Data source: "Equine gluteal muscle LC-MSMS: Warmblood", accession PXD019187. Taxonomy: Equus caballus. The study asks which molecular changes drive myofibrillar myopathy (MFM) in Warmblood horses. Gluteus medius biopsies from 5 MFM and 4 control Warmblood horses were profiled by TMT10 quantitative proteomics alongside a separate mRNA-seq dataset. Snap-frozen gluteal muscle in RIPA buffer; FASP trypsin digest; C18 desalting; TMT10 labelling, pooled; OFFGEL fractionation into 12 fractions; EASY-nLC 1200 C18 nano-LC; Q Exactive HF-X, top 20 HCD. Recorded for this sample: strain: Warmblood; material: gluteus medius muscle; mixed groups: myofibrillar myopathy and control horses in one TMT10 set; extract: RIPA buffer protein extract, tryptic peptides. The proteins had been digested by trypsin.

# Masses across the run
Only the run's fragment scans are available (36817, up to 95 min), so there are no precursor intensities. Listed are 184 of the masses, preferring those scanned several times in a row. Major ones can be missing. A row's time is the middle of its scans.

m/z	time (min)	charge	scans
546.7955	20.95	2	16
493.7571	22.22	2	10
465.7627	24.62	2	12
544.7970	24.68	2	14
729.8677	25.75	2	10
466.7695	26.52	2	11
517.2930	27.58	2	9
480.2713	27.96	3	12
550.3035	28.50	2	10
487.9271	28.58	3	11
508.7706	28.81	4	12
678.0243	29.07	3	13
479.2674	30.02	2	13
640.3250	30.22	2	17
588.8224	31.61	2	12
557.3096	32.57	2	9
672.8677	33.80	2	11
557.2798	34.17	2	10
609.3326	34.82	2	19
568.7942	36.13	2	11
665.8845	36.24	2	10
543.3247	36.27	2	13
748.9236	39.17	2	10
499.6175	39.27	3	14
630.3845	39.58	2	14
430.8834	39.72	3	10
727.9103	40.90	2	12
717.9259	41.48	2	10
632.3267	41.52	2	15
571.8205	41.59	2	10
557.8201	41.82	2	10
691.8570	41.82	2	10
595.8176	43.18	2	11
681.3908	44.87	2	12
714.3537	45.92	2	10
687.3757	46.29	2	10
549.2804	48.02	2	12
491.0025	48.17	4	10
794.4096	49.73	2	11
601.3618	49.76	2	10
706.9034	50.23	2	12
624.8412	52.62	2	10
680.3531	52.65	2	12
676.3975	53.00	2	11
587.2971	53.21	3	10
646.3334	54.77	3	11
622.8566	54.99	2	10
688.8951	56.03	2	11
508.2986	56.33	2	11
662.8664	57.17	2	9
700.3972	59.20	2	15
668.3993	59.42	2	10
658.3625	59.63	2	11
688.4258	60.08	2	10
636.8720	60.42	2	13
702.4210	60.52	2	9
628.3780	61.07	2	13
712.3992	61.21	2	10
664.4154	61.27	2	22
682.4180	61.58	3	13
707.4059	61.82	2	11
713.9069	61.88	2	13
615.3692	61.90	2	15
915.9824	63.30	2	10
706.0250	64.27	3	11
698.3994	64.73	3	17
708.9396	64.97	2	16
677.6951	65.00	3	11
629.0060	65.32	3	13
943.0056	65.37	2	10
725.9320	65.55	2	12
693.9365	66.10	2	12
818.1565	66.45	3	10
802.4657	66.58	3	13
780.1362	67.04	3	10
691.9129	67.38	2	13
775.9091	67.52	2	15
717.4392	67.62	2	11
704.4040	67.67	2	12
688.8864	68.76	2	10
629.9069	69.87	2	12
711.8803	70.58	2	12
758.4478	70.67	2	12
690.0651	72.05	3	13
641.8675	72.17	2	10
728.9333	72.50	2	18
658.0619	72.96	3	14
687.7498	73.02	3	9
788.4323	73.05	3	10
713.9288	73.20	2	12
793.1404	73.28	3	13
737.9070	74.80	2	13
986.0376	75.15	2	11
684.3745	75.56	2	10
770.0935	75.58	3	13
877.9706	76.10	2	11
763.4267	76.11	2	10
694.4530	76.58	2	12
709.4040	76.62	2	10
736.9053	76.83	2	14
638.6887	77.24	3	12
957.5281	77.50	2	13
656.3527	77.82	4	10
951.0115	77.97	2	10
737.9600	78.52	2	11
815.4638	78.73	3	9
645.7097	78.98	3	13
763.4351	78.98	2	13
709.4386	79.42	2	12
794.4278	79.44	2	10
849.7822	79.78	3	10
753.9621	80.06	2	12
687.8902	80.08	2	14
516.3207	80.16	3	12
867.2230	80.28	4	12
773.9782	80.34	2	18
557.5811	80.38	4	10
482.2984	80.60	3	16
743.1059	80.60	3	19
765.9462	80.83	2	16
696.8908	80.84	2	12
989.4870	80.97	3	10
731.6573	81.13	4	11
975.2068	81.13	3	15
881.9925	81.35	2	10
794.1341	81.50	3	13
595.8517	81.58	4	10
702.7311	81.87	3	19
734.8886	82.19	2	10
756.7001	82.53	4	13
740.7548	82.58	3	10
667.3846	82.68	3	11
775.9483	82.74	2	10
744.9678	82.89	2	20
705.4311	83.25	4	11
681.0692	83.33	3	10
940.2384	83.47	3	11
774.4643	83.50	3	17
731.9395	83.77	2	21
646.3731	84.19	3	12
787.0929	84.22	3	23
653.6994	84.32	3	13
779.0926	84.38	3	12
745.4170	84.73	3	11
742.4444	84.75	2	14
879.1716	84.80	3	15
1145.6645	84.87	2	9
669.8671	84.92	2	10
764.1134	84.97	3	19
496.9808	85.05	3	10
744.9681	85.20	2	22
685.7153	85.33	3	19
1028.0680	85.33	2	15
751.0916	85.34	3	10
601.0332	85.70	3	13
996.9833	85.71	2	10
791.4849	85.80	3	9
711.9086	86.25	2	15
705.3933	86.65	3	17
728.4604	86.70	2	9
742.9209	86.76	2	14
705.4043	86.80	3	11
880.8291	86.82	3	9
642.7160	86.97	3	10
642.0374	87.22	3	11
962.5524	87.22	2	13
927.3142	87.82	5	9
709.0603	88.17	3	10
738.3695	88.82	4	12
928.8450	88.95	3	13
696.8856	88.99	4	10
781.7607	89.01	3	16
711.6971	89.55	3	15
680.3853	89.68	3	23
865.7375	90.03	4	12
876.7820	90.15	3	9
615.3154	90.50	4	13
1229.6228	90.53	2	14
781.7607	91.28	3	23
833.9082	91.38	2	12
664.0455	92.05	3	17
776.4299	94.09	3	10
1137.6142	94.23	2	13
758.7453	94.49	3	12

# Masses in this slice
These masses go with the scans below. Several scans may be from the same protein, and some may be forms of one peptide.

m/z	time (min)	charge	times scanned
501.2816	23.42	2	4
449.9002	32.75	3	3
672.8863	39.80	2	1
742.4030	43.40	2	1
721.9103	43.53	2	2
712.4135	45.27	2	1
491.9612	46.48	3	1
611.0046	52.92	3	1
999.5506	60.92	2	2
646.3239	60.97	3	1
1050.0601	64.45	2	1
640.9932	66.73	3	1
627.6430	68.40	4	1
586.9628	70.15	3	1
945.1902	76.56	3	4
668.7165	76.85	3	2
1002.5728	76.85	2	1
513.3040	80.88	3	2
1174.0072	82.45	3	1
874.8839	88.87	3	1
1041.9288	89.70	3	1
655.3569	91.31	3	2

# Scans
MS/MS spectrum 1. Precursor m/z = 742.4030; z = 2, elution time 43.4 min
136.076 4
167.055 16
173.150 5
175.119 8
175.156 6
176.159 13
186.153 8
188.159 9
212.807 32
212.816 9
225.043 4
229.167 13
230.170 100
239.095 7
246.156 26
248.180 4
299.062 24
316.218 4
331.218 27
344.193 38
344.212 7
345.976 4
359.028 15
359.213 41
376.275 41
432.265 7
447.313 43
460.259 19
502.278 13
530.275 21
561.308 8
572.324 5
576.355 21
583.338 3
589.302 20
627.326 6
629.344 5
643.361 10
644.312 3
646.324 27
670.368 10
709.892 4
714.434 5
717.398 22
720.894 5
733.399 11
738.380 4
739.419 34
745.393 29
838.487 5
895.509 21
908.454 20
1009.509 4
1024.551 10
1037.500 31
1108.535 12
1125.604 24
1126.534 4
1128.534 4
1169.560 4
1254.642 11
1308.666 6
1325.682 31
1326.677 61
Interpreted peaks: imm. Y at 136.08 | cleaved tag at 230.17 | a1 at 331.22 | b1 at 359.21 | y1 at 376.28 | a2 at 432.27 | y2 at 447.31 | b2 at 460.26 | a3 at 561.31 | y3 at 576.36 | b3 at 589.30 | b4 at 646.32 | a5 at 717.40 | p-H2O 2+ at 733.40 | y4 at 739.42 | b5 at 745.39 | y5 at 838.49 | y6 at 895.51 | b6 at 908.45 | a7 at 1009.51 | y7 at 1024.55 | b7 at 1037.50 | b8 at 1108.54 | y8 at 1125.60
Putative peptide: (tmt)-ETEGVYEAK(tmt)
Probability: 99%
Protein: Titin (TTN, A0A5F5PKC5)

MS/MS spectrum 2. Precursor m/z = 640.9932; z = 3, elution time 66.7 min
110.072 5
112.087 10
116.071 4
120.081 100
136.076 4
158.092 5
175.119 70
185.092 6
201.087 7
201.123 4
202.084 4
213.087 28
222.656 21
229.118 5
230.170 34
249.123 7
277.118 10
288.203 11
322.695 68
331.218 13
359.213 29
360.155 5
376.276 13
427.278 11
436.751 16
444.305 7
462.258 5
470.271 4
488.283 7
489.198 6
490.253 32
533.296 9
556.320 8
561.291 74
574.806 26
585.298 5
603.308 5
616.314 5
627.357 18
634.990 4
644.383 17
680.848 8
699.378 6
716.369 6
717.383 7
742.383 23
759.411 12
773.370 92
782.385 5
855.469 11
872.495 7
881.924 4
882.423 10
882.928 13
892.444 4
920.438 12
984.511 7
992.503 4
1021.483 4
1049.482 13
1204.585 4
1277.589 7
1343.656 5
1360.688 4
Interpreted peaks: imm. R-NH3 at 112.09 | imm. F at 120.08 | y1-NH3 at 158.09 | y1 at 175.12 | int PD-CO at 185.09 | int AE at 201.09 | int LD-CO at 201.12 | int PD at 213.09 | y3 2+ at 222.66 | int LD at 229.12 | cleaved tag at 230.17 | int FE-CO at 249.12 | int FE at 277.12 | y5 2+ at 322.70 | y2 at 331.22 | b1 at 359.21 | int PDF at 360.16 | y3-NH3 at 427.28 | y7 2+ at 436.75 | y3 at 444.31 | a2 at 462.26 | int AELR at 470.27 | int PDFE at 489.20 | b2 at 490.25 | a3 at 533.30 | y4-NH3 at 556.32 | b3 at 561.29 | y9 2+ at 574.81 | y5-NH3 at 627.36 | p-H2O 3+ at 634.99 | y5 at 644.38 | y11 2+ at 680.85 | y12 2+ at 716.37 | y6-NH3 at 742.38 | y6 at 759.41 | b5 at 773.37 | y7-NH3 at 855.47 | y7 at 872.50 | a6 at 892.44 | b6 at 920.44 | y8-NH3 at 984.51 | a7 at 1021.48 | b7 at 1049.48 | b9 at 1277.59 | y11-NH3 at 1343.66 | y11 at 1360.69
Putative peptide: (tmt)-EMAPDFELDAELRR
Probability: 99%
Protein: Titin (TTN, A0A5F5PKC5)

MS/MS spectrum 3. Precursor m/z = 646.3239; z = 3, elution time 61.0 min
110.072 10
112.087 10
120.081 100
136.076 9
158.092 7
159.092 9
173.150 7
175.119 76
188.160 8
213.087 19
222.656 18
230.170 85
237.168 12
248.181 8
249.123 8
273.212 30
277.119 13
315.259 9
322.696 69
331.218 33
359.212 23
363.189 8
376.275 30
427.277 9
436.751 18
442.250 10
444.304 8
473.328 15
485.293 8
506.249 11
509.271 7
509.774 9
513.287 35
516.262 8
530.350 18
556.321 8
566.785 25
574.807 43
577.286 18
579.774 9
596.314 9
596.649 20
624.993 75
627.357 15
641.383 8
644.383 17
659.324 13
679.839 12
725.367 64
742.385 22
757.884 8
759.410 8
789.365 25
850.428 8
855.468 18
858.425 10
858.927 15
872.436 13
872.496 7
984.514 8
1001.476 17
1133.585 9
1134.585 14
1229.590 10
Compared with scan 2, this peptide measures about 15.99 Da heavier. Recurring here: scan 2's y3, y3 2+, y5, y5 2+, y6, y7, y7 2+ and y9 2+. Moved by the same mass: scan 2's b2 to 506.25, b3 to 577.29, b5 to 789.37.
Interpreted peaks: imm. R-NH3 at 112.09 | imm. F at 120.08 | y1-NH3 at 158.09 | y1 at 175.12 | int PD at 213.09 | y3 2+ at 222.66 | cleaved tag at 230.17 | int FE-CO at 249.12 | int FE at 277.12 | y5 2+ at 322.70 | y2 at 331.22 | b1 at 359.21 | y3-NH3 at 427.28 | y7 2+ at 436.75 | b2-CH4SO at 442.25 | y3 at 444.30 | b2 at 506.25 | b3-CH4SO at 513.29 | y4-NH3 at 556.32 | y9 2+ at 574.81 | b3 at 577.29 | p-CH4SO 3+ at 624.99 | y5-NH3 at 627.36 | y5 at 644.38 | b5-CH4SO at 725.37 | y6-NH3 at 742.39 | y6 at 759.41 | b5 at 789.37 | y7-NH3 at 855.47 | b6-CH4SO at 872.44 | y7 at 872.50 | y8-NH3 at 984.51 | b7-CH4SO at 1001.48 | b9-CH4SO at 1229.59
Putative peptide: (tmt)-EM(ox)APDFELDAELRR
Probability: 99%
Protein: Titin (TTN, A0A5F5PKC5)

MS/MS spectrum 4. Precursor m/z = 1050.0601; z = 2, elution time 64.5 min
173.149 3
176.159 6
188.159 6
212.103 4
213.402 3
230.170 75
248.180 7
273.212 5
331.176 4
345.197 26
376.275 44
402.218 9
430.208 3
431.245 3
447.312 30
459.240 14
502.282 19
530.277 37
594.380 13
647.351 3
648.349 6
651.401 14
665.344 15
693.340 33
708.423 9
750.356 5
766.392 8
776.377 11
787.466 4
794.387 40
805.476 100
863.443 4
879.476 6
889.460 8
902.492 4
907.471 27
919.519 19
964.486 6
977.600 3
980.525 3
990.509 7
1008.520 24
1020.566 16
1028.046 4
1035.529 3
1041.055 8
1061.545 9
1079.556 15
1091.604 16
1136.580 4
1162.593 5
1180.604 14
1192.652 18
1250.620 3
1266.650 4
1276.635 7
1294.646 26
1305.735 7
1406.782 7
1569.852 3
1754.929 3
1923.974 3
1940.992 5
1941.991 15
Interpreted peaks: int NP at 212.10 | cleaved tag at 230.17 | b1 at 345.20 | y1 at 376.28 | b2 at 402.22 | int PGGFA at 430.21 | a3 at 431.25 | y2 at 447.31 | b3 at 459.24 | a4 at 502.28 | b4 at 530.28 | y3 at 594.38 | y4 at 651.40 | a5 at 665.34 | b5 at 693.34 | y5 at 708.42 | a6 at 766.39 | b6-H2O at 776.38 | b6 at 794.39 | y6 at 805.48 | a7 at 879.48 | b7-H2O at 889.46 | y7-NH3 at 902.49 | b7 at 907.47 | y7 at 919.52 | a8 at 980.53 | b8-H2O at 990.51 | b8 at 1008.52 | y8 at 1020.57 | p-H2O 2+ at 1041.06 | b9-H2O at 1061.55 | b9 at 1079.56 | y9 at 1091.60 | b10-H2O at 1162.59 | b10 at 1180.60 | y10 at 1192.65 | a11 at 1266.65 | b11-H2O at 1276.64 | b11 at 1294.65 | y11 at 1305.74 | y12 at 1406.78 | y13 at 1569.85 | y16 at 1754.93
Putative peptide: (tmt)-DGGAYTLTATNPGGFAK(tmt)
Probability: 99%
Protein: Titin (TTN, A0A5F5PKC5)

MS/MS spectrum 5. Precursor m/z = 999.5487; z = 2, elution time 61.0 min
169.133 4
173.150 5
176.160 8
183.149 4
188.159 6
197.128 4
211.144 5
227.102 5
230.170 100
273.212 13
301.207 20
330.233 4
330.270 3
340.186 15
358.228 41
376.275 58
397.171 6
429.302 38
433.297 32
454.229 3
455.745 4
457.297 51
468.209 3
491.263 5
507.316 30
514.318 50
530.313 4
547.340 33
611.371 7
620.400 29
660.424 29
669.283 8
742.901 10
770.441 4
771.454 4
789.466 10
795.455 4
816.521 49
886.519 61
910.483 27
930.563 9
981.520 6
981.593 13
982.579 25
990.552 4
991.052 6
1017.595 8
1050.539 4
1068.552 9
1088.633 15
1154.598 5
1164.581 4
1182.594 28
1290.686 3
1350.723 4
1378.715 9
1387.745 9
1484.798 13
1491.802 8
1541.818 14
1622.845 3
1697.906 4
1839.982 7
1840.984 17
Interpreted peaks: int PV-CO at 169.13 | int PV at 197.13 | cleaved tag at 230.17 | a1 at 273.21 | b1 at 301.21 | a2 at 330.23 | b2 at 358.23 | y1 at 376.28 | int PPSD at 397.17 | a3 at 429.30 | b3 at 457.30 | int PPSDA at 468.21 | y2 at 507.32 | b4 at 514.32 | b5 at 611.37 | y3 at 620.40 | y12 2+ at 742.90 | b7 at 795.46 | y5 at 816.52 | b8 at 910.48 | y6 at 930.56 | b9 at 981.52 | p-H2O 2+ at 990.55 | p-NH3 2+ at 991.05 | y7 at 1017.60 | b10-H2O at 1050.54 | b10 at 1068.55 | y8 at 1088.63 | a11 at 1154.60 | b11-H2O at 1164.58 | b11 at 1182.59 | y10 at 1290.69 | a13 at 1350.72 | b13 at 1378.72 | y11 at 1387.75 | y12 at 1484.80 | b14 at 1491.80 | y13 at 1541.82 | b15 at 1622.85 | y15 at 1697.91
Putative peptide: (tmt)-AGVGPPSDASNPVLMK(tmt)
Probability: 99%
Protein: Titin (TTN, A0A5F5PKC5)

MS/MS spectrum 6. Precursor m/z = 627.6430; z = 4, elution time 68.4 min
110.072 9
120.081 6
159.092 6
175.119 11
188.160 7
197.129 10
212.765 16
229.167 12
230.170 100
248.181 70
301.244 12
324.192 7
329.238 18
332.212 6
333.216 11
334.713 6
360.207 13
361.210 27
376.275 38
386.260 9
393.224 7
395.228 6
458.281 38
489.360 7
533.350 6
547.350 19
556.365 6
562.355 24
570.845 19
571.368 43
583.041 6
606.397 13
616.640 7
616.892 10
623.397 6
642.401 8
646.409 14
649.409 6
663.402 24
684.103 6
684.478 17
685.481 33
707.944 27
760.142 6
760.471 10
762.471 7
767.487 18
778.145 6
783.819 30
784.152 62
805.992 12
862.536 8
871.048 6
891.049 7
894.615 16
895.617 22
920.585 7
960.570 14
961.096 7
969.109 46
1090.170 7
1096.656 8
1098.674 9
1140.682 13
Interpreted peaks: imm. W at 159.09 | cleaved tag at 230.17 | a1 at 301.24 | b1 at 329.24 | y1 at 376.28 | b2 at 458.28 | b8 2+ at 547.35 | int K(tmt)PT at 556.37 | y2 at 562.36 | b3 at 571.37 | p-NH3 4+ at 623.40 | y13 3+ at 646.41 | b14 3+ at 649.41 | y3 at 663.40 | y14 3+ at 684.10 | y8 2+ at 707.94 | y4 at 762.47 | b5 at 767.49 | y10-NH3 2+ at 805.99 | y11 2+ at 871.05 | y12 2+ at 920.59 | y6 at 960.57 | y13 2+ at 969.11 | y15 2+ at 1090.17
Putative peptide: (tmt)-VEIPVLGRPK(tmt)PTVTWK(tmt)
Probability: 99%
Protein: Titin (TTN, A0A5F5PKC5)

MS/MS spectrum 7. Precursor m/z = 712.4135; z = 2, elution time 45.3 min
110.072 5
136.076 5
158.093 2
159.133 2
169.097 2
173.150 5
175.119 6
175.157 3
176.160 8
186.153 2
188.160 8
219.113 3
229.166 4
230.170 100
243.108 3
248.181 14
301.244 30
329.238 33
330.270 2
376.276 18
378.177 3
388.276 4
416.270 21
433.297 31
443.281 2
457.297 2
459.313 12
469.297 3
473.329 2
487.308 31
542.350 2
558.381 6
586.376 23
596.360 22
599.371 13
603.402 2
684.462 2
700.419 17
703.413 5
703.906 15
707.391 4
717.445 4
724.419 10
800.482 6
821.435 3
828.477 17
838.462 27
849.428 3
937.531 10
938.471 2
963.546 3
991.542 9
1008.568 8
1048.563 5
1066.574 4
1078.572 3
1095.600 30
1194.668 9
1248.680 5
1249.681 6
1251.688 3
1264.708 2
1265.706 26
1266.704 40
Interpreted peaks: imm. Y at 136.08 | cleaved tag at 230.17 | int NQ at 243.11 | a1 at 301.24 | b1 at 329.24 | y1 at 376.28 | a2 at 388.28 | b2 at 416.27 | y2 at 433.30 | a3 at 459.31 | b3-H2O at 469.30 | b3 at 487.31 | a4 at 558.38 | b4 at 586.38 | y3 at 596.36 | b5 at 700.42 | p-H2O 2+ at 703.41 | p-NH3 2+ at 703.91 | y4-NH3 at 707.39 | y4 at 724.42 | a6 at 800.48 | y5-NH3 at 821.44 | b6 at 828.48 | y5 at 838.46 | y6 at 937.53 | a7 at 963.55 | b7 at 991.54 | y7 at 1008.57 | b8 at 1048.56 | y8-NH3 at 1078.57 | y8 at 1095.60
Putative peptide: (tmt)-VSAVNQYGK(tmt)
Probability: 99%
Protein: Titin (TTN, A0A5F5PKC5)

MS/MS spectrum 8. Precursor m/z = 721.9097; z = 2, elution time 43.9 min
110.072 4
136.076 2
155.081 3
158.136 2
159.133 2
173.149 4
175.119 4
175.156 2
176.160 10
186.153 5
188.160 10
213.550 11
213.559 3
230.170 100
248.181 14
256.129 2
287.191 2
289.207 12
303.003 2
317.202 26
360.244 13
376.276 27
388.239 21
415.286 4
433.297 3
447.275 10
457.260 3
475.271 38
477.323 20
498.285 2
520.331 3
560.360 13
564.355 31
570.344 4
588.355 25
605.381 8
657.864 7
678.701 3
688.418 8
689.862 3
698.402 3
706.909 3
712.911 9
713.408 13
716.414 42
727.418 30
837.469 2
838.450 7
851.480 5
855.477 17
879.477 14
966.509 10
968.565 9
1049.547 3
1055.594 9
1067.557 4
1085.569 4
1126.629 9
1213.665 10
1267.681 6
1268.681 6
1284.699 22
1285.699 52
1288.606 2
Interpreted peaks: imm. Y at 136.08 | cleaved tag at 230.17 | a1 at 289.21 | b1 at 317.20 | a2 at 360.24 | y1 at 376.28 | b2 at 388.24 | a3 at 447.28 | b3-H2O at 457.26 | b3 at 475.27 | y2 at 477.32 | a4 at 560.36 | y3 at 564.36 | b4-H2O at 570.34 | b4 at 588.36 | a5 at 688.42 | b5-H2O at 698.40 | p-H2O 2+ at 712.91 | p-NH3 2+ at 713.41 | b5 at 716.41 | y4 at 727.42 | y5-H2O at 837.47 | y5-NH3 at 838.45 | a6 at 851.48 | y5 at 855.48 | b6 at 879.48 | b7 at 966.51 | y6 at 968.57 | b8-H2O at 1049.55 | y7 at 1055.59 | b8 at 1067.56 | y8 at 1126.63
Putative peptide: (tmt)-SASLQYSTK(tmt)
Probability: 99%
Protein: Titin (TTN, A0A5F5PKC5)

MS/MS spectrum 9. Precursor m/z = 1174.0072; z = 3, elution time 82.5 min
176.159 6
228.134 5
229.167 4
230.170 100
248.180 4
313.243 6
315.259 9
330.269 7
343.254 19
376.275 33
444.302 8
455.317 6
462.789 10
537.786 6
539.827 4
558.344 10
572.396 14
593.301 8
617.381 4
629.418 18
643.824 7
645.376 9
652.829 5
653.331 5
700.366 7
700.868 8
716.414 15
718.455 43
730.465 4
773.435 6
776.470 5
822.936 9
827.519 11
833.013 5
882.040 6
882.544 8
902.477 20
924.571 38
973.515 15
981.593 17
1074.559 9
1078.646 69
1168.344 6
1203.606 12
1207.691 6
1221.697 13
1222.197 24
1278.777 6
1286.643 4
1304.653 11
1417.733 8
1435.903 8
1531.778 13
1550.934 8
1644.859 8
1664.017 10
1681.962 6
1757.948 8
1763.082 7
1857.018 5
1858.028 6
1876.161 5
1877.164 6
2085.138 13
Interpreted peaks: int LN at 228.13 | cleaved tag at 230.17 | a1 at 315.26 | b1 at 343.25 | y1 at 376.28 | b2 at 444.30 | int K(tmt)P at 455.32 | y7 2+ at 462.79 | y9 2+ at 539.83 | b3 at 558.34 | y3 at 572.40 | a4 at 617.38 | y4 at 629.42 | b4 at 645.38 | b5 at 716.41 | y10 2+ at 718.46 | y5 at 730.47 | b6 at 773.44 | y6 at 827.52 | y13 2+ at 882.04 | y13 2+ isotope at 882.54 | b7 at 902.48 | y7 at 924.57 | b8 at 973.52 | y8 at 981.59 | b9 at 1074.56 | y9 at 1078.65 | p-NH3 3+ at 1168.34 | b10 at 1203.61 | b19 2+ at 1221.70 | b19 2+ isotope at 1222.20 | b11-H2O at 1286.64 | b11 at 1304.65 | b12 at 1417.73 | y10 at 1435.90 | b13 at 1531.78 | y11 at 1550.93 | b14 at 1644.86 | y12 at 1664.02 | b15 at 1757.95 | y13 at 1763.08 | b16 at 1857.02 | b16 isotope at 1858.03 | y14 at 1876.16 | y14 isotope at 1877.16 | b18 at 2085.14
Putative peptide: (tmt)-LTNSAGEATETLNIIVLDK(tmt)PGPPTGPVK(tmt)
Probability: 99%
Protein: Titin (TTN, A0A5F5PKC5)

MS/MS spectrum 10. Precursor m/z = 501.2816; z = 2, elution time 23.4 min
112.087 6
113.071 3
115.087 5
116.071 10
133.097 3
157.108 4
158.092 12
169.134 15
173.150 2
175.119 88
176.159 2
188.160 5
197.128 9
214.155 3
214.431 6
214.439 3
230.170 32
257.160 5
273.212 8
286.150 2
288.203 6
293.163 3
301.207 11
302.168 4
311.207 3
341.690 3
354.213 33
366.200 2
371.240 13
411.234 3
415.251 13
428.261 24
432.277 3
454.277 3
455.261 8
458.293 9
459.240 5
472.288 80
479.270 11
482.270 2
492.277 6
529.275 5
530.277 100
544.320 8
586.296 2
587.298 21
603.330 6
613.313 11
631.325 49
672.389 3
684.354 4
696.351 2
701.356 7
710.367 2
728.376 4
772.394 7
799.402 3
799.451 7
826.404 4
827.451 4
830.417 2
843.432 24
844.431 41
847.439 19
Interpreted peaks: imm. R-NH3 at 112.09 | y1-H2O at 157.11 | y1-NH3 at 158.09 | int PV-CO at 169.13 | y1 at 175.12 | int PV at 197.13 | cleaved tag at 230.17 | y2-NH3 at 257.16 | a1 at 273.21 | b1 at 301.21 | y3-NH3 at 354.21 | y3 at 371.24 | b2 at 415.25 | y4-H2O at 454.28 | y4-NH3 at 455.26 | y4 at 472.29 | p-H2O 2+ at 492.28 | b3 at 530.28 | a4 at 603.33 | b4-H2O at 613.31 | b4 at 631.33 | y6 at 701.36 | b5-H2O at 710.37 | b5 at 728.38 | a6 at 799.45 | b6 at 827.45
Putative peptide: (tmt)-ANDTPVR
Probability: 99%
Protein: Titin (TTN, A0A5F5PKC5)

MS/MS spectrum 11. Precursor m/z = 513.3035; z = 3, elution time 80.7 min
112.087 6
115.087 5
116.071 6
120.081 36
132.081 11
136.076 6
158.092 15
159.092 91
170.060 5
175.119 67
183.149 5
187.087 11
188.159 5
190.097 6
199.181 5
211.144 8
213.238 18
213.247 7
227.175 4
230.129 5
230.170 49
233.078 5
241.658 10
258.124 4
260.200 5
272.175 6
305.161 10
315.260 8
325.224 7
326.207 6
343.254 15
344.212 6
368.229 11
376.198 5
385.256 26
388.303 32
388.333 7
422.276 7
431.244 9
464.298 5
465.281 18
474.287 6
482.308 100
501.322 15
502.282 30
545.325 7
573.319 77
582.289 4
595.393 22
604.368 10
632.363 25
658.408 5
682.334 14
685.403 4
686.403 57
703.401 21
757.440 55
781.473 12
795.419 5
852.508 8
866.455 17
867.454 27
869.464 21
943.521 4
Interpreted peaks: imm. R-NH3 at 112.09 | y1-NH3 at 158.09 | imm. W at 159.09 | y1 at 175.12 | int LP-CO at 183.15 | int LP at 211.14 | int AW-CO at 230.13 | cleaved tag at 230.17 | y4 2+ at 241.66 | int AW at 258.12 | b1 at 344.21 | y3-NH3 at 368.23 | y3 at 385.26 | b2 at 431.24 | y4-H2O at 464.30 | y4-NH3 at 465.28 | a3 at 474.29 | y4 at 482.31 | b3 at 502.28 | a4 at 545.33 | b4 at 573.32 | y5 at 595.39 | a5 at 658.41 | b5 at 686.40 | b6 at 757.44 | y6 at 781.47 | y7 at 852.51 | b7 at 943.52
Putative peptide: (tmt)-NSAALAWLPPLR
Probability: 99%
Protein: Titin (TTN, A0A5F5PKC5)

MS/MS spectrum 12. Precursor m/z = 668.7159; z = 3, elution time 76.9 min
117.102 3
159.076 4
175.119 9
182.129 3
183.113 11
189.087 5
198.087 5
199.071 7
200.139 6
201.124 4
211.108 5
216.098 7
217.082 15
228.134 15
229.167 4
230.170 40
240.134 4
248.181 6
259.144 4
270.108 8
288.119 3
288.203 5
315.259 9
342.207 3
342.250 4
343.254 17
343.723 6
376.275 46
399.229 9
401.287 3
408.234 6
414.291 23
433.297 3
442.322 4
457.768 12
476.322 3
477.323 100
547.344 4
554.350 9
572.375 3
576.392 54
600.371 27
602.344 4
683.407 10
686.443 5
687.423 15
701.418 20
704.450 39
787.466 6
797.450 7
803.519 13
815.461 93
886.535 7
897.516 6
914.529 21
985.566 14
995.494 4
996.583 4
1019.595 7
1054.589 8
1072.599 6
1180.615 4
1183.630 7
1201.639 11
Interpreted peaks: int AS at 159.08 | int VT-H2O at 183.11 | int SE-CO at 189.09 | int TN-H2O at 198.09 | int SE-H2O at 199.07 | int VQ-CO at 200.14 | int VT at 201.12 | int TN at 216.10 | int SE at 217.08 | int VQ at 228.13 | cleaved tag at 230.17 | int ASE-H2O at 270.11 | int ASE at 288.12 | a1 at 315.26 | b1 at 343.25 | y4-H2O 2+ at 343.72 | y1 at 376.28 | b2 at 414.29 | y2 at 477.32 | a3 at 572.38 | y3 at 576.39 | b3 at 600.37 | b4-H2O at 683.41 | y4-H2O at 686.44 | y4-NH3 at 687.42 | b4 at 701.42 | y4 at 704.45 | a5 at 787.47 | b5-H2O at 797.45 | y5 at 803.52 | b5 at 815.46 | a6 at 886.54 | b6 at 914.53 | b7 at 985.57 | y7 at 1019.60 | b8-H2O at 1054.59 | b8 at 1072.60 | b9-H2O at 1183.63 | b9 at 1201.64
Putative peptide: (tmt)-LAWTNVASEVQVTK(tmt)
Probability: 99%
Protein: Titin (TTN, A0A5F5PKC5)

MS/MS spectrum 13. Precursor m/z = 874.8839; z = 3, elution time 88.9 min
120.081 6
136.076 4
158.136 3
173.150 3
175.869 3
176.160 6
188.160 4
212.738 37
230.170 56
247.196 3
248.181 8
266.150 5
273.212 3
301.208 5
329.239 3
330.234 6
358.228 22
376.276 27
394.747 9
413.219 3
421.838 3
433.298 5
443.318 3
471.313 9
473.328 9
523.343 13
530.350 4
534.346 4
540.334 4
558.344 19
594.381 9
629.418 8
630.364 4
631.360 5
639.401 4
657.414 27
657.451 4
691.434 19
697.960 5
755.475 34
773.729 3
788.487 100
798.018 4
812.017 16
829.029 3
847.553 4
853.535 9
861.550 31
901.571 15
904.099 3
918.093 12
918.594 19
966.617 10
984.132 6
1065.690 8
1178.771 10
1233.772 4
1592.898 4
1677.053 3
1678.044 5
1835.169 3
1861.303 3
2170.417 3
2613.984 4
Interpreted peaks: imm. F at 120.08 | cleaved tag at 230.17 | int PPA at 266.15 | a1 at 330.23 | b1 at 358.23 | y1 at 376.28 | y5 2+ at 394.75 | int PPAF at 413.22 | a2 at 443.32 | b2 at 471.31 | y2 at 523.34 | a3 at 530.35 | b3-H2O at 540.33 | b3 at 558.34 | y3 at 594.38 | a4 at 629.42 | b4-H2O at 639.40 | b4 at 657.41 | y4 at 691.43 | b9 2+ at 697.96 | b10 2+ at 755.48 | y5 at 788.49 | b11 2+ at 812.02 | y11 2+ at 829.03 | b6 at 853.54 | b12 2+ at 861.55 | y6 at 901.57 | b13 2+ at 918.09 | b13 2+ isotope at 918.59 | b7 at 966.62 | b13 at 1835.17
Putative peptide: (tmt)-QLSVPVIAK(tmt)DLVIPPAFK(tmt)
Probability: 99%
Protein: Titin (TTN, A0A5F5PKC5)

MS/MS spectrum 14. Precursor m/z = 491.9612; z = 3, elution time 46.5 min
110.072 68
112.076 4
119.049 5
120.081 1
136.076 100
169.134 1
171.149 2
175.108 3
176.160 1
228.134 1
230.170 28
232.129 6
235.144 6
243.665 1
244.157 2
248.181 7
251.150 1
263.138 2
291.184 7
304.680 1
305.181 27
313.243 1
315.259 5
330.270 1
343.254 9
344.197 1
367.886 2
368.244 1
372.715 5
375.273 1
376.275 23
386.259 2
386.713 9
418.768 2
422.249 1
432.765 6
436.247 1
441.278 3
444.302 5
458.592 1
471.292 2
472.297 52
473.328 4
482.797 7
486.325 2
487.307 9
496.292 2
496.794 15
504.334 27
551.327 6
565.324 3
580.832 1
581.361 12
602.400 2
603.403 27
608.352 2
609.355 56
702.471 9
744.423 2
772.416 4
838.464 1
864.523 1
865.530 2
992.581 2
Interpreted peaks: imm. H at 110.07 | imm. Y at 136.08 | int VQ at 228.13 | cleaved tag at 230.17 | int YV-CO at 235.14 | y2-NH3 2+ at 244.16 | int YV at 263.14 | b3 2+ at 305.18 | a1 at 315.26 | b1 at 343.25 | y1 at 376.28 | b4 2+ at 386.71 | b5 2+ at 436.25 | a2 at 444.30 | b2 at 472.30 | y2-H2O at 486.33 | y2-NH3 at 487.31 | y2 at 504.33 | a3 at 581.36 | y3 at 603.40 | b3 at 609.36 | y4 at 702.47 | a4 at 744.42 | b4 at 772.42 | y5 at 865.53
Putative peptide: (tmt)-IEHYVVQK(tmt)
Probability: 99%
Protein: Titin (TTN, A0A5F5PKC5)

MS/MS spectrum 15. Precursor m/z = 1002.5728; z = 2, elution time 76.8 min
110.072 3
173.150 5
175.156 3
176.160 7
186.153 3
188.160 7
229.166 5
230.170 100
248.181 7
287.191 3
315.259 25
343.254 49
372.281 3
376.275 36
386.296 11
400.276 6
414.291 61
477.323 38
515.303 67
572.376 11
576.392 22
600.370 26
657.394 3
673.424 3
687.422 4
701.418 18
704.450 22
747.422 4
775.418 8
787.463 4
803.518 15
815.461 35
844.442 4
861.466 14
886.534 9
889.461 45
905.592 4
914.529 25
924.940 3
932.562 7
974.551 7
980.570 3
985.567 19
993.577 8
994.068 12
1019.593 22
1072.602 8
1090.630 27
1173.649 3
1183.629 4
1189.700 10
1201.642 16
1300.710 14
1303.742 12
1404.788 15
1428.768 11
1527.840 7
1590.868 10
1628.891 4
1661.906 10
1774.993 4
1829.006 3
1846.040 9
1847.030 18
Same neutral mass as scan 12, in a different charge state and at about the same time. Shared peaks include scan 12's b8, b9, y1, y2, y3, y4, y5 and y7.
Interpreted peaks: cleaved tag at 230.17 | a1 at 315.26 | b1 at 343.25 | y1 at 376.28 | a2 at 386.30 | b2 at 414.29 | y2 at 477.32 | a3 at 572.38 | y3 at 576.39 | b3 at 600.37 | a4 at 673.42 | y4-NH3 at 687.42 | b4 at 701.42 | y4 at 704.45 | a5 at 787.46 | y5 at 803.52 | b5 at 815.46 | a6 at 886.53 | b6 at 914.53 | y6 at 932.56 | b7 at 985.57 | p-H2O 2+ at 993.58 | p-NH3 2+ at 994.07 | y7 at 1019.59 | b8 at 1072.60 | y8 at 1090.63 | a9 at 1173.65 | b9-H2O at 1183.63 | y9 at 1189.70 | b9 at 1201.64 | b10 at 1300.71 | y10 at 1303.74 | y11 at 1404.79 | b11 at 1428.77 | b12 at 1527.84 | y12 at 1590.87 | b13 at 1628.89 | y13 at 1661.91
Putative peptide: (tmt)-LAWTNVASEVQVTK(tmt)
Probability: 99%
Protein: Titin (TTN, A0A5F5PKC5)

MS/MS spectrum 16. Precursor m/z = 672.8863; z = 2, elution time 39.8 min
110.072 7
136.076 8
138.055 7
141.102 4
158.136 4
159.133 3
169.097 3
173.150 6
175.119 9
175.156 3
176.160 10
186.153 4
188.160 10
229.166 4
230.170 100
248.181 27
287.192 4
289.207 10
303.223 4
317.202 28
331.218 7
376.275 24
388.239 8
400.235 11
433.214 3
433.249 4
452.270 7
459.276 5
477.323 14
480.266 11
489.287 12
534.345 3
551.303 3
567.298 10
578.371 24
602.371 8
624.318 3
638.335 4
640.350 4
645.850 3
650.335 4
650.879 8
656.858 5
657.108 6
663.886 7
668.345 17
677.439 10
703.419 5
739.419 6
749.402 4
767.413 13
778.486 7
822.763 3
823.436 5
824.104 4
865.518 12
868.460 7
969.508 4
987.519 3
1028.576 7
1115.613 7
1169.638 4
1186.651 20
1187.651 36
Interpreted peaks: imm. Y at 136.08 | cleaved tag at 230.17 | a1 at 289.21 | b1 at 317.20 | y1 at 376.28 | a2 at 452.27 | y2 at 477.32 | b2 at 480.27 | b3 at 567.30 | y3 at 578.37 | a4 at 640.35 | b4-H2O at 650.34 | p-H2O 2+ at 663.89 | b4 at 668.35 | y4 at 677.44 | a5 at 739.42 | b5-H2O at 749.40 | b5 at 767.41 | y5 at 778.49 | y6 at 865.52 | b6 at 868.46 | b7 at 969.51 | y7 at 1028.58
Putative peptide: (tmt)-SYSTVTTK(tmt)
Probability: 99%
Protein: Titin (TTN, A0A5F5PKC5)

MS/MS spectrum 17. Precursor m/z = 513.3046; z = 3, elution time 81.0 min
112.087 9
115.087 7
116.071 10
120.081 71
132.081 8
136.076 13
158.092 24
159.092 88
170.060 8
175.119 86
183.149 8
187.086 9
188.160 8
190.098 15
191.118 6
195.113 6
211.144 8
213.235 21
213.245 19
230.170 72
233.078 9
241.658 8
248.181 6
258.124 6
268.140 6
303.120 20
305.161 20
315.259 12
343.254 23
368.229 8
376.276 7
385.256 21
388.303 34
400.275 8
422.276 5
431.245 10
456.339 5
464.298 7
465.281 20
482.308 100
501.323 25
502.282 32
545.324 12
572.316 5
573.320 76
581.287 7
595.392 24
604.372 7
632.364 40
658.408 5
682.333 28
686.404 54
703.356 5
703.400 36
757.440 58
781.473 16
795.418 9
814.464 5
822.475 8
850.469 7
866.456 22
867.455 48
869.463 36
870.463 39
Same precursor as scan 11 and at about the same time. The peaks in common include scan 11's b5, b6, y1, y3, y4, y4 2+, y5 and y6.
Interpreted peaks: imm. R-NH3 at 112.09 | y1-NH3 at 158.09 | imm. W at 159.09 | y1 at 175.12 | int LP-CO at 183.15 | int PP at 195.11 | int LP at 211.14 | cleaved tag at 230.17 | y4 2+ at 241.66 | int AW at 258.12 | y3-NH3 at 368.23 | y3 at 385.26 | b2 at 431.25 | y4-H2O at 464.30 | y4-NH3 at 465.28 | y4 at 482.31 | b3 at 502.28 | a4 at 545.32 | b4 at 573.32 | y5 at 595.39 | a5 at 658.41 | b5 at 686.40 | b6 at 757.44 | y6 at 781.47
Putative peptide: (tmt)-NSAALAWLPPLR
Probability: 99%
Protein: Titin (TTN, A0A5F5PKC5)

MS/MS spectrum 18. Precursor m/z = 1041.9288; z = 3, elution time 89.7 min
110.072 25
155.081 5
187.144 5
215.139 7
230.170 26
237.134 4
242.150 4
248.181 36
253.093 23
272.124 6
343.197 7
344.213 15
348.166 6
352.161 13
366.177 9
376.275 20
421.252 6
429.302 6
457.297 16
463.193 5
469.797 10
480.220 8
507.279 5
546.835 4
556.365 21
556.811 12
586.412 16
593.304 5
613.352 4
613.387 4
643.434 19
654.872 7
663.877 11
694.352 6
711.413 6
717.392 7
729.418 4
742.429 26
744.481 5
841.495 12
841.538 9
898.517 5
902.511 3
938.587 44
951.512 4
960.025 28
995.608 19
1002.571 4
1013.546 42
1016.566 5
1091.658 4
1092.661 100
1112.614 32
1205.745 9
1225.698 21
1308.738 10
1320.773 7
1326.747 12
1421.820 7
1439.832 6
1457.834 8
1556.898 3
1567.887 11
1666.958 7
Interpreted peaks: imm. H at 110.07 | int PG at 155.08 | int IT-CO at 187.14 | int IT at 215.14 | cleaved tag at 230.17 | int VH at 237.13 | int IQ at 242.15 | int HD at 253.09 | int VGD at 272.12 | int TIQ at 343.20 | b1 at 344.21 | int VHD at 352.16 | int HDI at 366.18 | y1 at 376.28 | a2 at 429.30 | b2 at 457.30 | y7 2+ at 469.80 | int QVHD at 480.22 | y9 2+ at 546.84 | b3 at 556.37 | y3 at 586.41 | b4 at 613.39 | y4 at 643.43 | y12 2+ at 729.42 | b5 at 742.43 | y5 at 744.48 | b6 at 841.50 | y6 at 841.54 | b7 at 898.52 | b15 2+ at 902.51 | y7 at 938.59 | b16-NH3 2+ at 951.51 | b16 2+ at 960.03 | y8 at 995.61 | b8 at 1013.55 | b17 2+ at 1016.57 | y9 at 1092.66 | b9 at 1112.61 | y10 at 1205.75 | b10 at 1225.70 | b11-H2O at 1308.74 | y11 at 1320.77 | b11 at 1326.75 | b12-H2O at 1421.82 | b12 at 1439.83 | y12 at 1457.83 | y13 at 1556.90 | b13 at 1567.89 | b14 at 1666.96
Putative peptide: (tmt)-NIVGEVGDVITIQVHDIPGPPTGPIK(tmt)
Probability: 99%
Protein: Titin (TTN, A0A5F5PKC5)

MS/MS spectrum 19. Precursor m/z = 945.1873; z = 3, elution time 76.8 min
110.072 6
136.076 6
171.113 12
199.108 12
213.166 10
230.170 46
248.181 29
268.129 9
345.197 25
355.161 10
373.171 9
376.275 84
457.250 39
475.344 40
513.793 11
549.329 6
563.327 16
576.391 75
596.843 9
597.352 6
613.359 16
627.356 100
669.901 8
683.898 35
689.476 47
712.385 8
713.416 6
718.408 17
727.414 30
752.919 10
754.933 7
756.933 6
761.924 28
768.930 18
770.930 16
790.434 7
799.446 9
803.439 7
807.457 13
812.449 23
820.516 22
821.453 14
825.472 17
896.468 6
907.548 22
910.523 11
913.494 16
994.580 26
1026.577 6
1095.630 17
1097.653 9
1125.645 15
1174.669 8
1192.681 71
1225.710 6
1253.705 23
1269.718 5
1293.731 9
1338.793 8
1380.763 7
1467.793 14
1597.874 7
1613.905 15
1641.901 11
Interpreted peaks: int TP-CO at 171.11 | int TP at 199.11 | cleaved tag at 230.17 | b1 at 345.20 | int SSTP at 373.17 | y1 at 376.28 | b6 2+ at 457.25 | y2 at 475.34 | b7 2+ at 513.79 | b8 2+ at 563.33 | y3 at 576.39 | y9 2+ at 596.84 | b3-NH3 at 597.35 | b9 2+ at 627.36 | b10 2+ at 683.90 | y4 at 689.48 | b11-H2O 2+ at 718.41 | b11 2+ at 727.41 | b12-H2O 2+ at 761.92 | b12 2+ at 770.93 | b13-H2O 2+ at 812.45 | y5 at 820.52 | b13 2+ at 821.45 | b6-NH3 at 896.47 | y6 at 907.55 | b6 at 913.49 | y7 at 994.58 | b7 at 1026.58 | y8 at 1095.63 | a8 at 1097.65 | b8 at 1125.65 | y9-H2O at 1174.67 | y9 at 1192.68 | a9 at 1225.71 | b9 at 1253.71 | y10 at 1293.73 | y11 at 1380.76 | y12 at 1467.79 | a13 at 1613.91 | b13 at 1641.90
Putative peptide: (tmt)-DIRPSDIVQISSTPTSSMLTVK(tmt)
Probability: 99%
Protein: Titin (TTN, A0A5F5PKC5)

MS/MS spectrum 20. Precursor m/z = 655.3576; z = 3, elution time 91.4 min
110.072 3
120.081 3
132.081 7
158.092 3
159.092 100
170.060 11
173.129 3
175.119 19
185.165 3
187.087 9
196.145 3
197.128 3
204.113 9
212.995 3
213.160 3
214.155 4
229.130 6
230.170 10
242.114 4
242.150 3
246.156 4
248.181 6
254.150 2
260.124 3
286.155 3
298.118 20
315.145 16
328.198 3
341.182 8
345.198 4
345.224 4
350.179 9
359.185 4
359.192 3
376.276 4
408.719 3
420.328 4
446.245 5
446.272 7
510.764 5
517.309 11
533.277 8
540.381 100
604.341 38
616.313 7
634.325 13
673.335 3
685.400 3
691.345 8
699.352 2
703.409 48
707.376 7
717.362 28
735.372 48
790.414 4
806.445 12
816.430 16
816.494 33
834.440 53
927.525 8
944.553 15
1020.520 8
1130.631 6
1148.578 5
Interpreted peaks: y1-NH3 at 158.09 | imm. W at 159.09 | y1 at 175.12 | int IV-CO at 185.17 | int IV at 213.16 | int QI-CO at 214.16 | y2-NH3 at 229.13 | cleaved tag at 230.17 | int SAT-H2O at 242.11 | int QI at 242.15 | y2 at 246.16 | int SAT at 260.12 | int VW at 286.16 | int WQ at 315.15 | y3-NH3 at 328.20 | b1 at 345.20 | y3 at 345.22 | int VSAT at 359.19 | b2 at 446.25 | y4 at 446.27 | y5 at 517.31 | b3 at 533.28 | y6 at 604.34 | b4-H2O at 616.31 | b4 at 634.33 | y7-H2O at 685.40 | y7 at 703.41 | a5 at 707.38 | b5-H2O at 717.36 | b5 at 735.37 | a6 at 806.45 | b6-H2O at 816.43 | y8 at 816.49 | b6 at 834.44 | y9-NH3 at 927.53 | y9 at 944.55 | b7 at 1020.52 | y10 at 1130.63 | b8 at 1148.58
Putative peptide: (tmt)-DTSTTVWQIVSATVAR
Probability: 99%
Protein: Titin (TTN, A0A5F5PKC5)

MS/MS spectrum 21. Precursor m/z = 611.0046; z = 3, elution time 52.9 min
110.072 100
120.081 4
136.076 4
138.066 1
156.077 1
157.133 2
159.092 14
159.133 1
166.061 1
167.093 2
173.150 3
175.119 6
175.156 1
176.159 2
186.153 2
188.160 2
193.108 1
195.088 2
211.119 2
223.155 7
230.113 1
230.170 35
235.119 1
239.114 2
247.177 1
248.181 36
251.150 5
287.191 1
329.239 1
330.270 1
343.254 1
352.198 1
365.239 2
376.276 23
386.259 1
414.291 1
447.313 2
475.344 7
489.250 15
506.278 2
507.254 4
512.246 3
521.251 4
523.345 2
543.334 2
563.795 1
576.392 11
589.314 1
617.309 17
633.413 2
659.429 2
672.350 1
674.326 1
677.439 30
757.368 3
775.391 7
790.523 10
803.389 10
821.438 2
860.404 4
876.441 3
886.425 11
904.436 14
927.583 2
Interpreted peaks: imm. H at 110.07 | imm. W at 159.09 | int TH-CO at 211.12 | int HI-CO at 223.16 | cleaved tag at 230.17 | int TH at 239.11 | int HI at 251.15 | b1 at 287.19 | int THI at 352.20 | y1 at 376.28 | y2 at 475.34 | b3 at 489.25 | b7-H2O 2+ at 512.25 | b7 2+ at 521.25 | y3 at 576.39 | a4 at 589.31 | b4 at 617.31 | y4-H2O at 659.43 | y4 at 677.44 | a5 at 775.39 | y5 at 790.52 | b5 at 803.39 | a6 at 876.44 | b6-H2O at 886.43 | b6 at 904.44 | y6 at 927.58
Putative peptide: (tmt)-GSDQWTHITTVK(tmt)
Probability: 99%
Protein: Titin (TTN, A0A5F5PKC5)

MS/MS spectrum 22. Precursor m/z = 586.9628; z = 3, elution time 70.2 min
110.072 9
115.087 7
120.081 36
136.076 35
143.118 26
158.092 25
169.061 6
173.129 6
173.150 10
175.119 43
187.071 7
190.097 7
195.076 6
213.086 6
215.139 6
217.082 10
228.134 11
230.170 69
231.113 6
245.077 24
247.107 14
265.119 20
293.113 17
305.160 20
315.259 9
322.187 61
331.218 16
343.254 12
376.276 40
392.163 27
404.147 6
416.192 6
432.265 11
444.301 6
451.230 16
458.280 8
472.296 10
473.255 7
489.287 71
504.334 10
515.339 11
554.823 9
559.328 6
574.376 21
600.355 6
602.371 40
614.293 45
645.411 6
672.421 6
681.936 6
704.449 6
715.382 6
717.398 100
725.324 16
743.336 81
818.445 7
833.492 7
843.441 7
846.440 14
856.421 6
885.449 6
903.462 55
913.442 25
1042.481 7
Interpreted peaks: imm. F at 120.08 | imm. Y at 136.08 | y1-NH3 at 158.09 | int EG-H2O at 169.06 | y1 at 175.12 | int EG at 187.07 | int DE-CO at 217.08 | cleaved tag at 230.17 | int DE at 245.08 | int EY-CO at 265.12 | int EY at 293.11 | y2-NH3 at 305.16 | y2 at 322.19 | b1 at 331.22 | b2 at 432.27 | y3 at 451.23 | b3 at 489.29 | a4 at 574.38 | b4 at 602.37 | y4 at 614.29 | b5 at 717.40 | y5-H2O at 725.32 | y5 at 743.34 | a6 at 818.45 | b6 at 846.44 | y6 at 856.42 | b7-H2O at 885.45 | b7 at 903.46 | y7 at 913.44 | y8 at 1042.48
Putative peptide: (tmt)-TTGLDEGIEYEFR
Probability: 99%
Protein: Titin (TTN, A0A5F5PKC5)

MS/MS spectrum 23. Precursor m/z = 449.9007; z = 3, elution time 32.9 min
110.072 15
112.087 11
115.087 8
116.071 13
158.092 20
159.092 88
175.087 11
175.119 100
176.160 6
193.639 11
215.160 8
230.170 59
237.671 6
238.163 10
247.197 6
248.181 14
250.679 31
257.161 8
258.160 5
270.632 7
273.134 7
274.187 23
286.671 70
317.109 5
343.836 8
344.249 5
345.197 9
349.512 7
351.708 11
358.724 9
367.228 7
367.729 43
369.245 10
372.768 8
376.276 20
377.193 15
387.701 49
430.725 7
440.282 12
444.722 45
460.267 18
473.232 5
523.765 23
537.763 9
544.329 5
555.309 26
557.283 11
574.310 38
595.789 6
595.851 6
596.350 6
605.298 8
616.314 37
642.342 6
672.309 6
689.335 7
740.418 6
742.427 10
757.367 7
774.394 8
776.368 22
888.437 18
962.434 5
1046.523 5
Interpreted peaks: imm. R-NH3 at 112.09 | y1-NH3 at 158.09 | imm. W at 159.09 | y1 at 175.12 | b1 2+ at 193.64 | cleaved tag at 230.17 | y2-NH3 at 257.16 | y2 at 274.19 | b3 2+ at 286.67 | int SDN at 317.11 | b5 2+ at 387.70 | b2-NH3 at 440.28 | b6 2+ at 444.72 | y3 at 460.27 | b7 2+ at 537.76 | b3-NH3 at 555.31 | y4-NH3 at 557.28 | y4 at 574.31 | b4-NH3 at 642.34 | y5-NH3 at 672.31 | y5 at 689.34 | b5-NH3 at 757.37 | b5 at 774.39 | y6 at 776.37 | b6 at 888.44 | y8 at 962.43
Putative peptide: (tmt)-RADSDNWVR
Probability: 99%
Protein: Titin (TTN, A0A5F5PKC5)

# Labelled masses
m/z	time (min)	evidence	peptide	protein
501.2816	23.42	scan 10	(tmt)-ANDTPVR	TTN
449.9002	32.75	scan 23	(tmt)-RADSDNWVR	TTN
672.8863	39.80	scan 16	(tmt)-SYSTVTTK(tmt)	TTN
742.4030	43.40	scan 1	(tmt)-ETEGVYEAK(tmt)	TTN
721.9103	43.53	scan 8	(tmt)-SASLQYSTK(tmt)	TTN
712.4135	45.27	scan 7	(tmt)-VSAVNQYGK(tmt)	TTN
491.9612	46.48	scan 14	(tmt)-IEHYVVQK(tmt)	TTN
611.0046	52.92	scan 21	(tmt)-GSDQWTHITTVK(tmt)	TTN
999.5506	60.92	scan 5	(tmt)-AGVGPPSDASNPVLMK(tmt)	TTN
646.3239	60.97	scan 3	(tmt)-EM(ox)APDFELDAELRR	TTN
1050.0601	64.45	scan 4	(tmt)-DGGAYTLTATNPGGFAK(tmt)	TTN
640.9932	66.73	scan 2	(tmt)-EMAPDFELDAELRR	TTN
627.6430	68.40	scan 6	(tmt)-VEIPVLGRPK(tmt)PTVTWK(tmt)	TTN
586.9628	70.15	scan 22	(tmt)-TTGLDEGIEYEFR	TTN
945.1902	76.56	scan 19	(tmt)-DIRPSDIVQISSTPTSSMLTVK(tmt)	TTN
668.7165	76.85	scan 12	(tmt)-LAWTNVASEVQVTK(tmt)	TTN
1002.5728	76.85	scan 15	(tmt)-LAWTNVASEVQVTK(tmt)	TTN
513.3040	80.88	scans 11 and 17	(tmt)-NSAALAWLPPLR	TTN
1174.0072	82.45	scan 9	(tmt)-LTNSAGEATETLNIIVLDK(tmt)PGPPTGPVK(tmt)	TTN
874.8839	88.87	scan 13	(tmt)-QLSVPVIAK(tmt)DLVIPPAFK(tmt)	TTN
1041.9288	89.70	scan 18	(tmt)-NIVGEVGDVITIQVHDIPGPPTGPIK(tmt)	TTN
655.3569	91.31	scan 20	(tmt)-DTSTTVWQIVSATVAR	TTN

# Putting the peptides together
- Scans 1, 2, 3, 4, 5, 6, 7, 8, 9, 10, 11, 12, 13, 14, 15, 16, 17, 18, 19, 20, 21, 22 and 23: 20 peptides of Titin (TTN, A0A5F5PKC5). These scans cover residues 19703-19714, 19776-19784, 20031-20037, 20519-20527, 20825-20833, 21309-21330, 21436-21444, 21542-21557, 21661-21674, 21803-21810, 21897-21908, 21975-21990, 22032-22057, 22418-22434, 22477-22484, 22490-22503, 23024-23041, 23112-23139, 23172-23187 and 23292-23304 of its 34359 residues.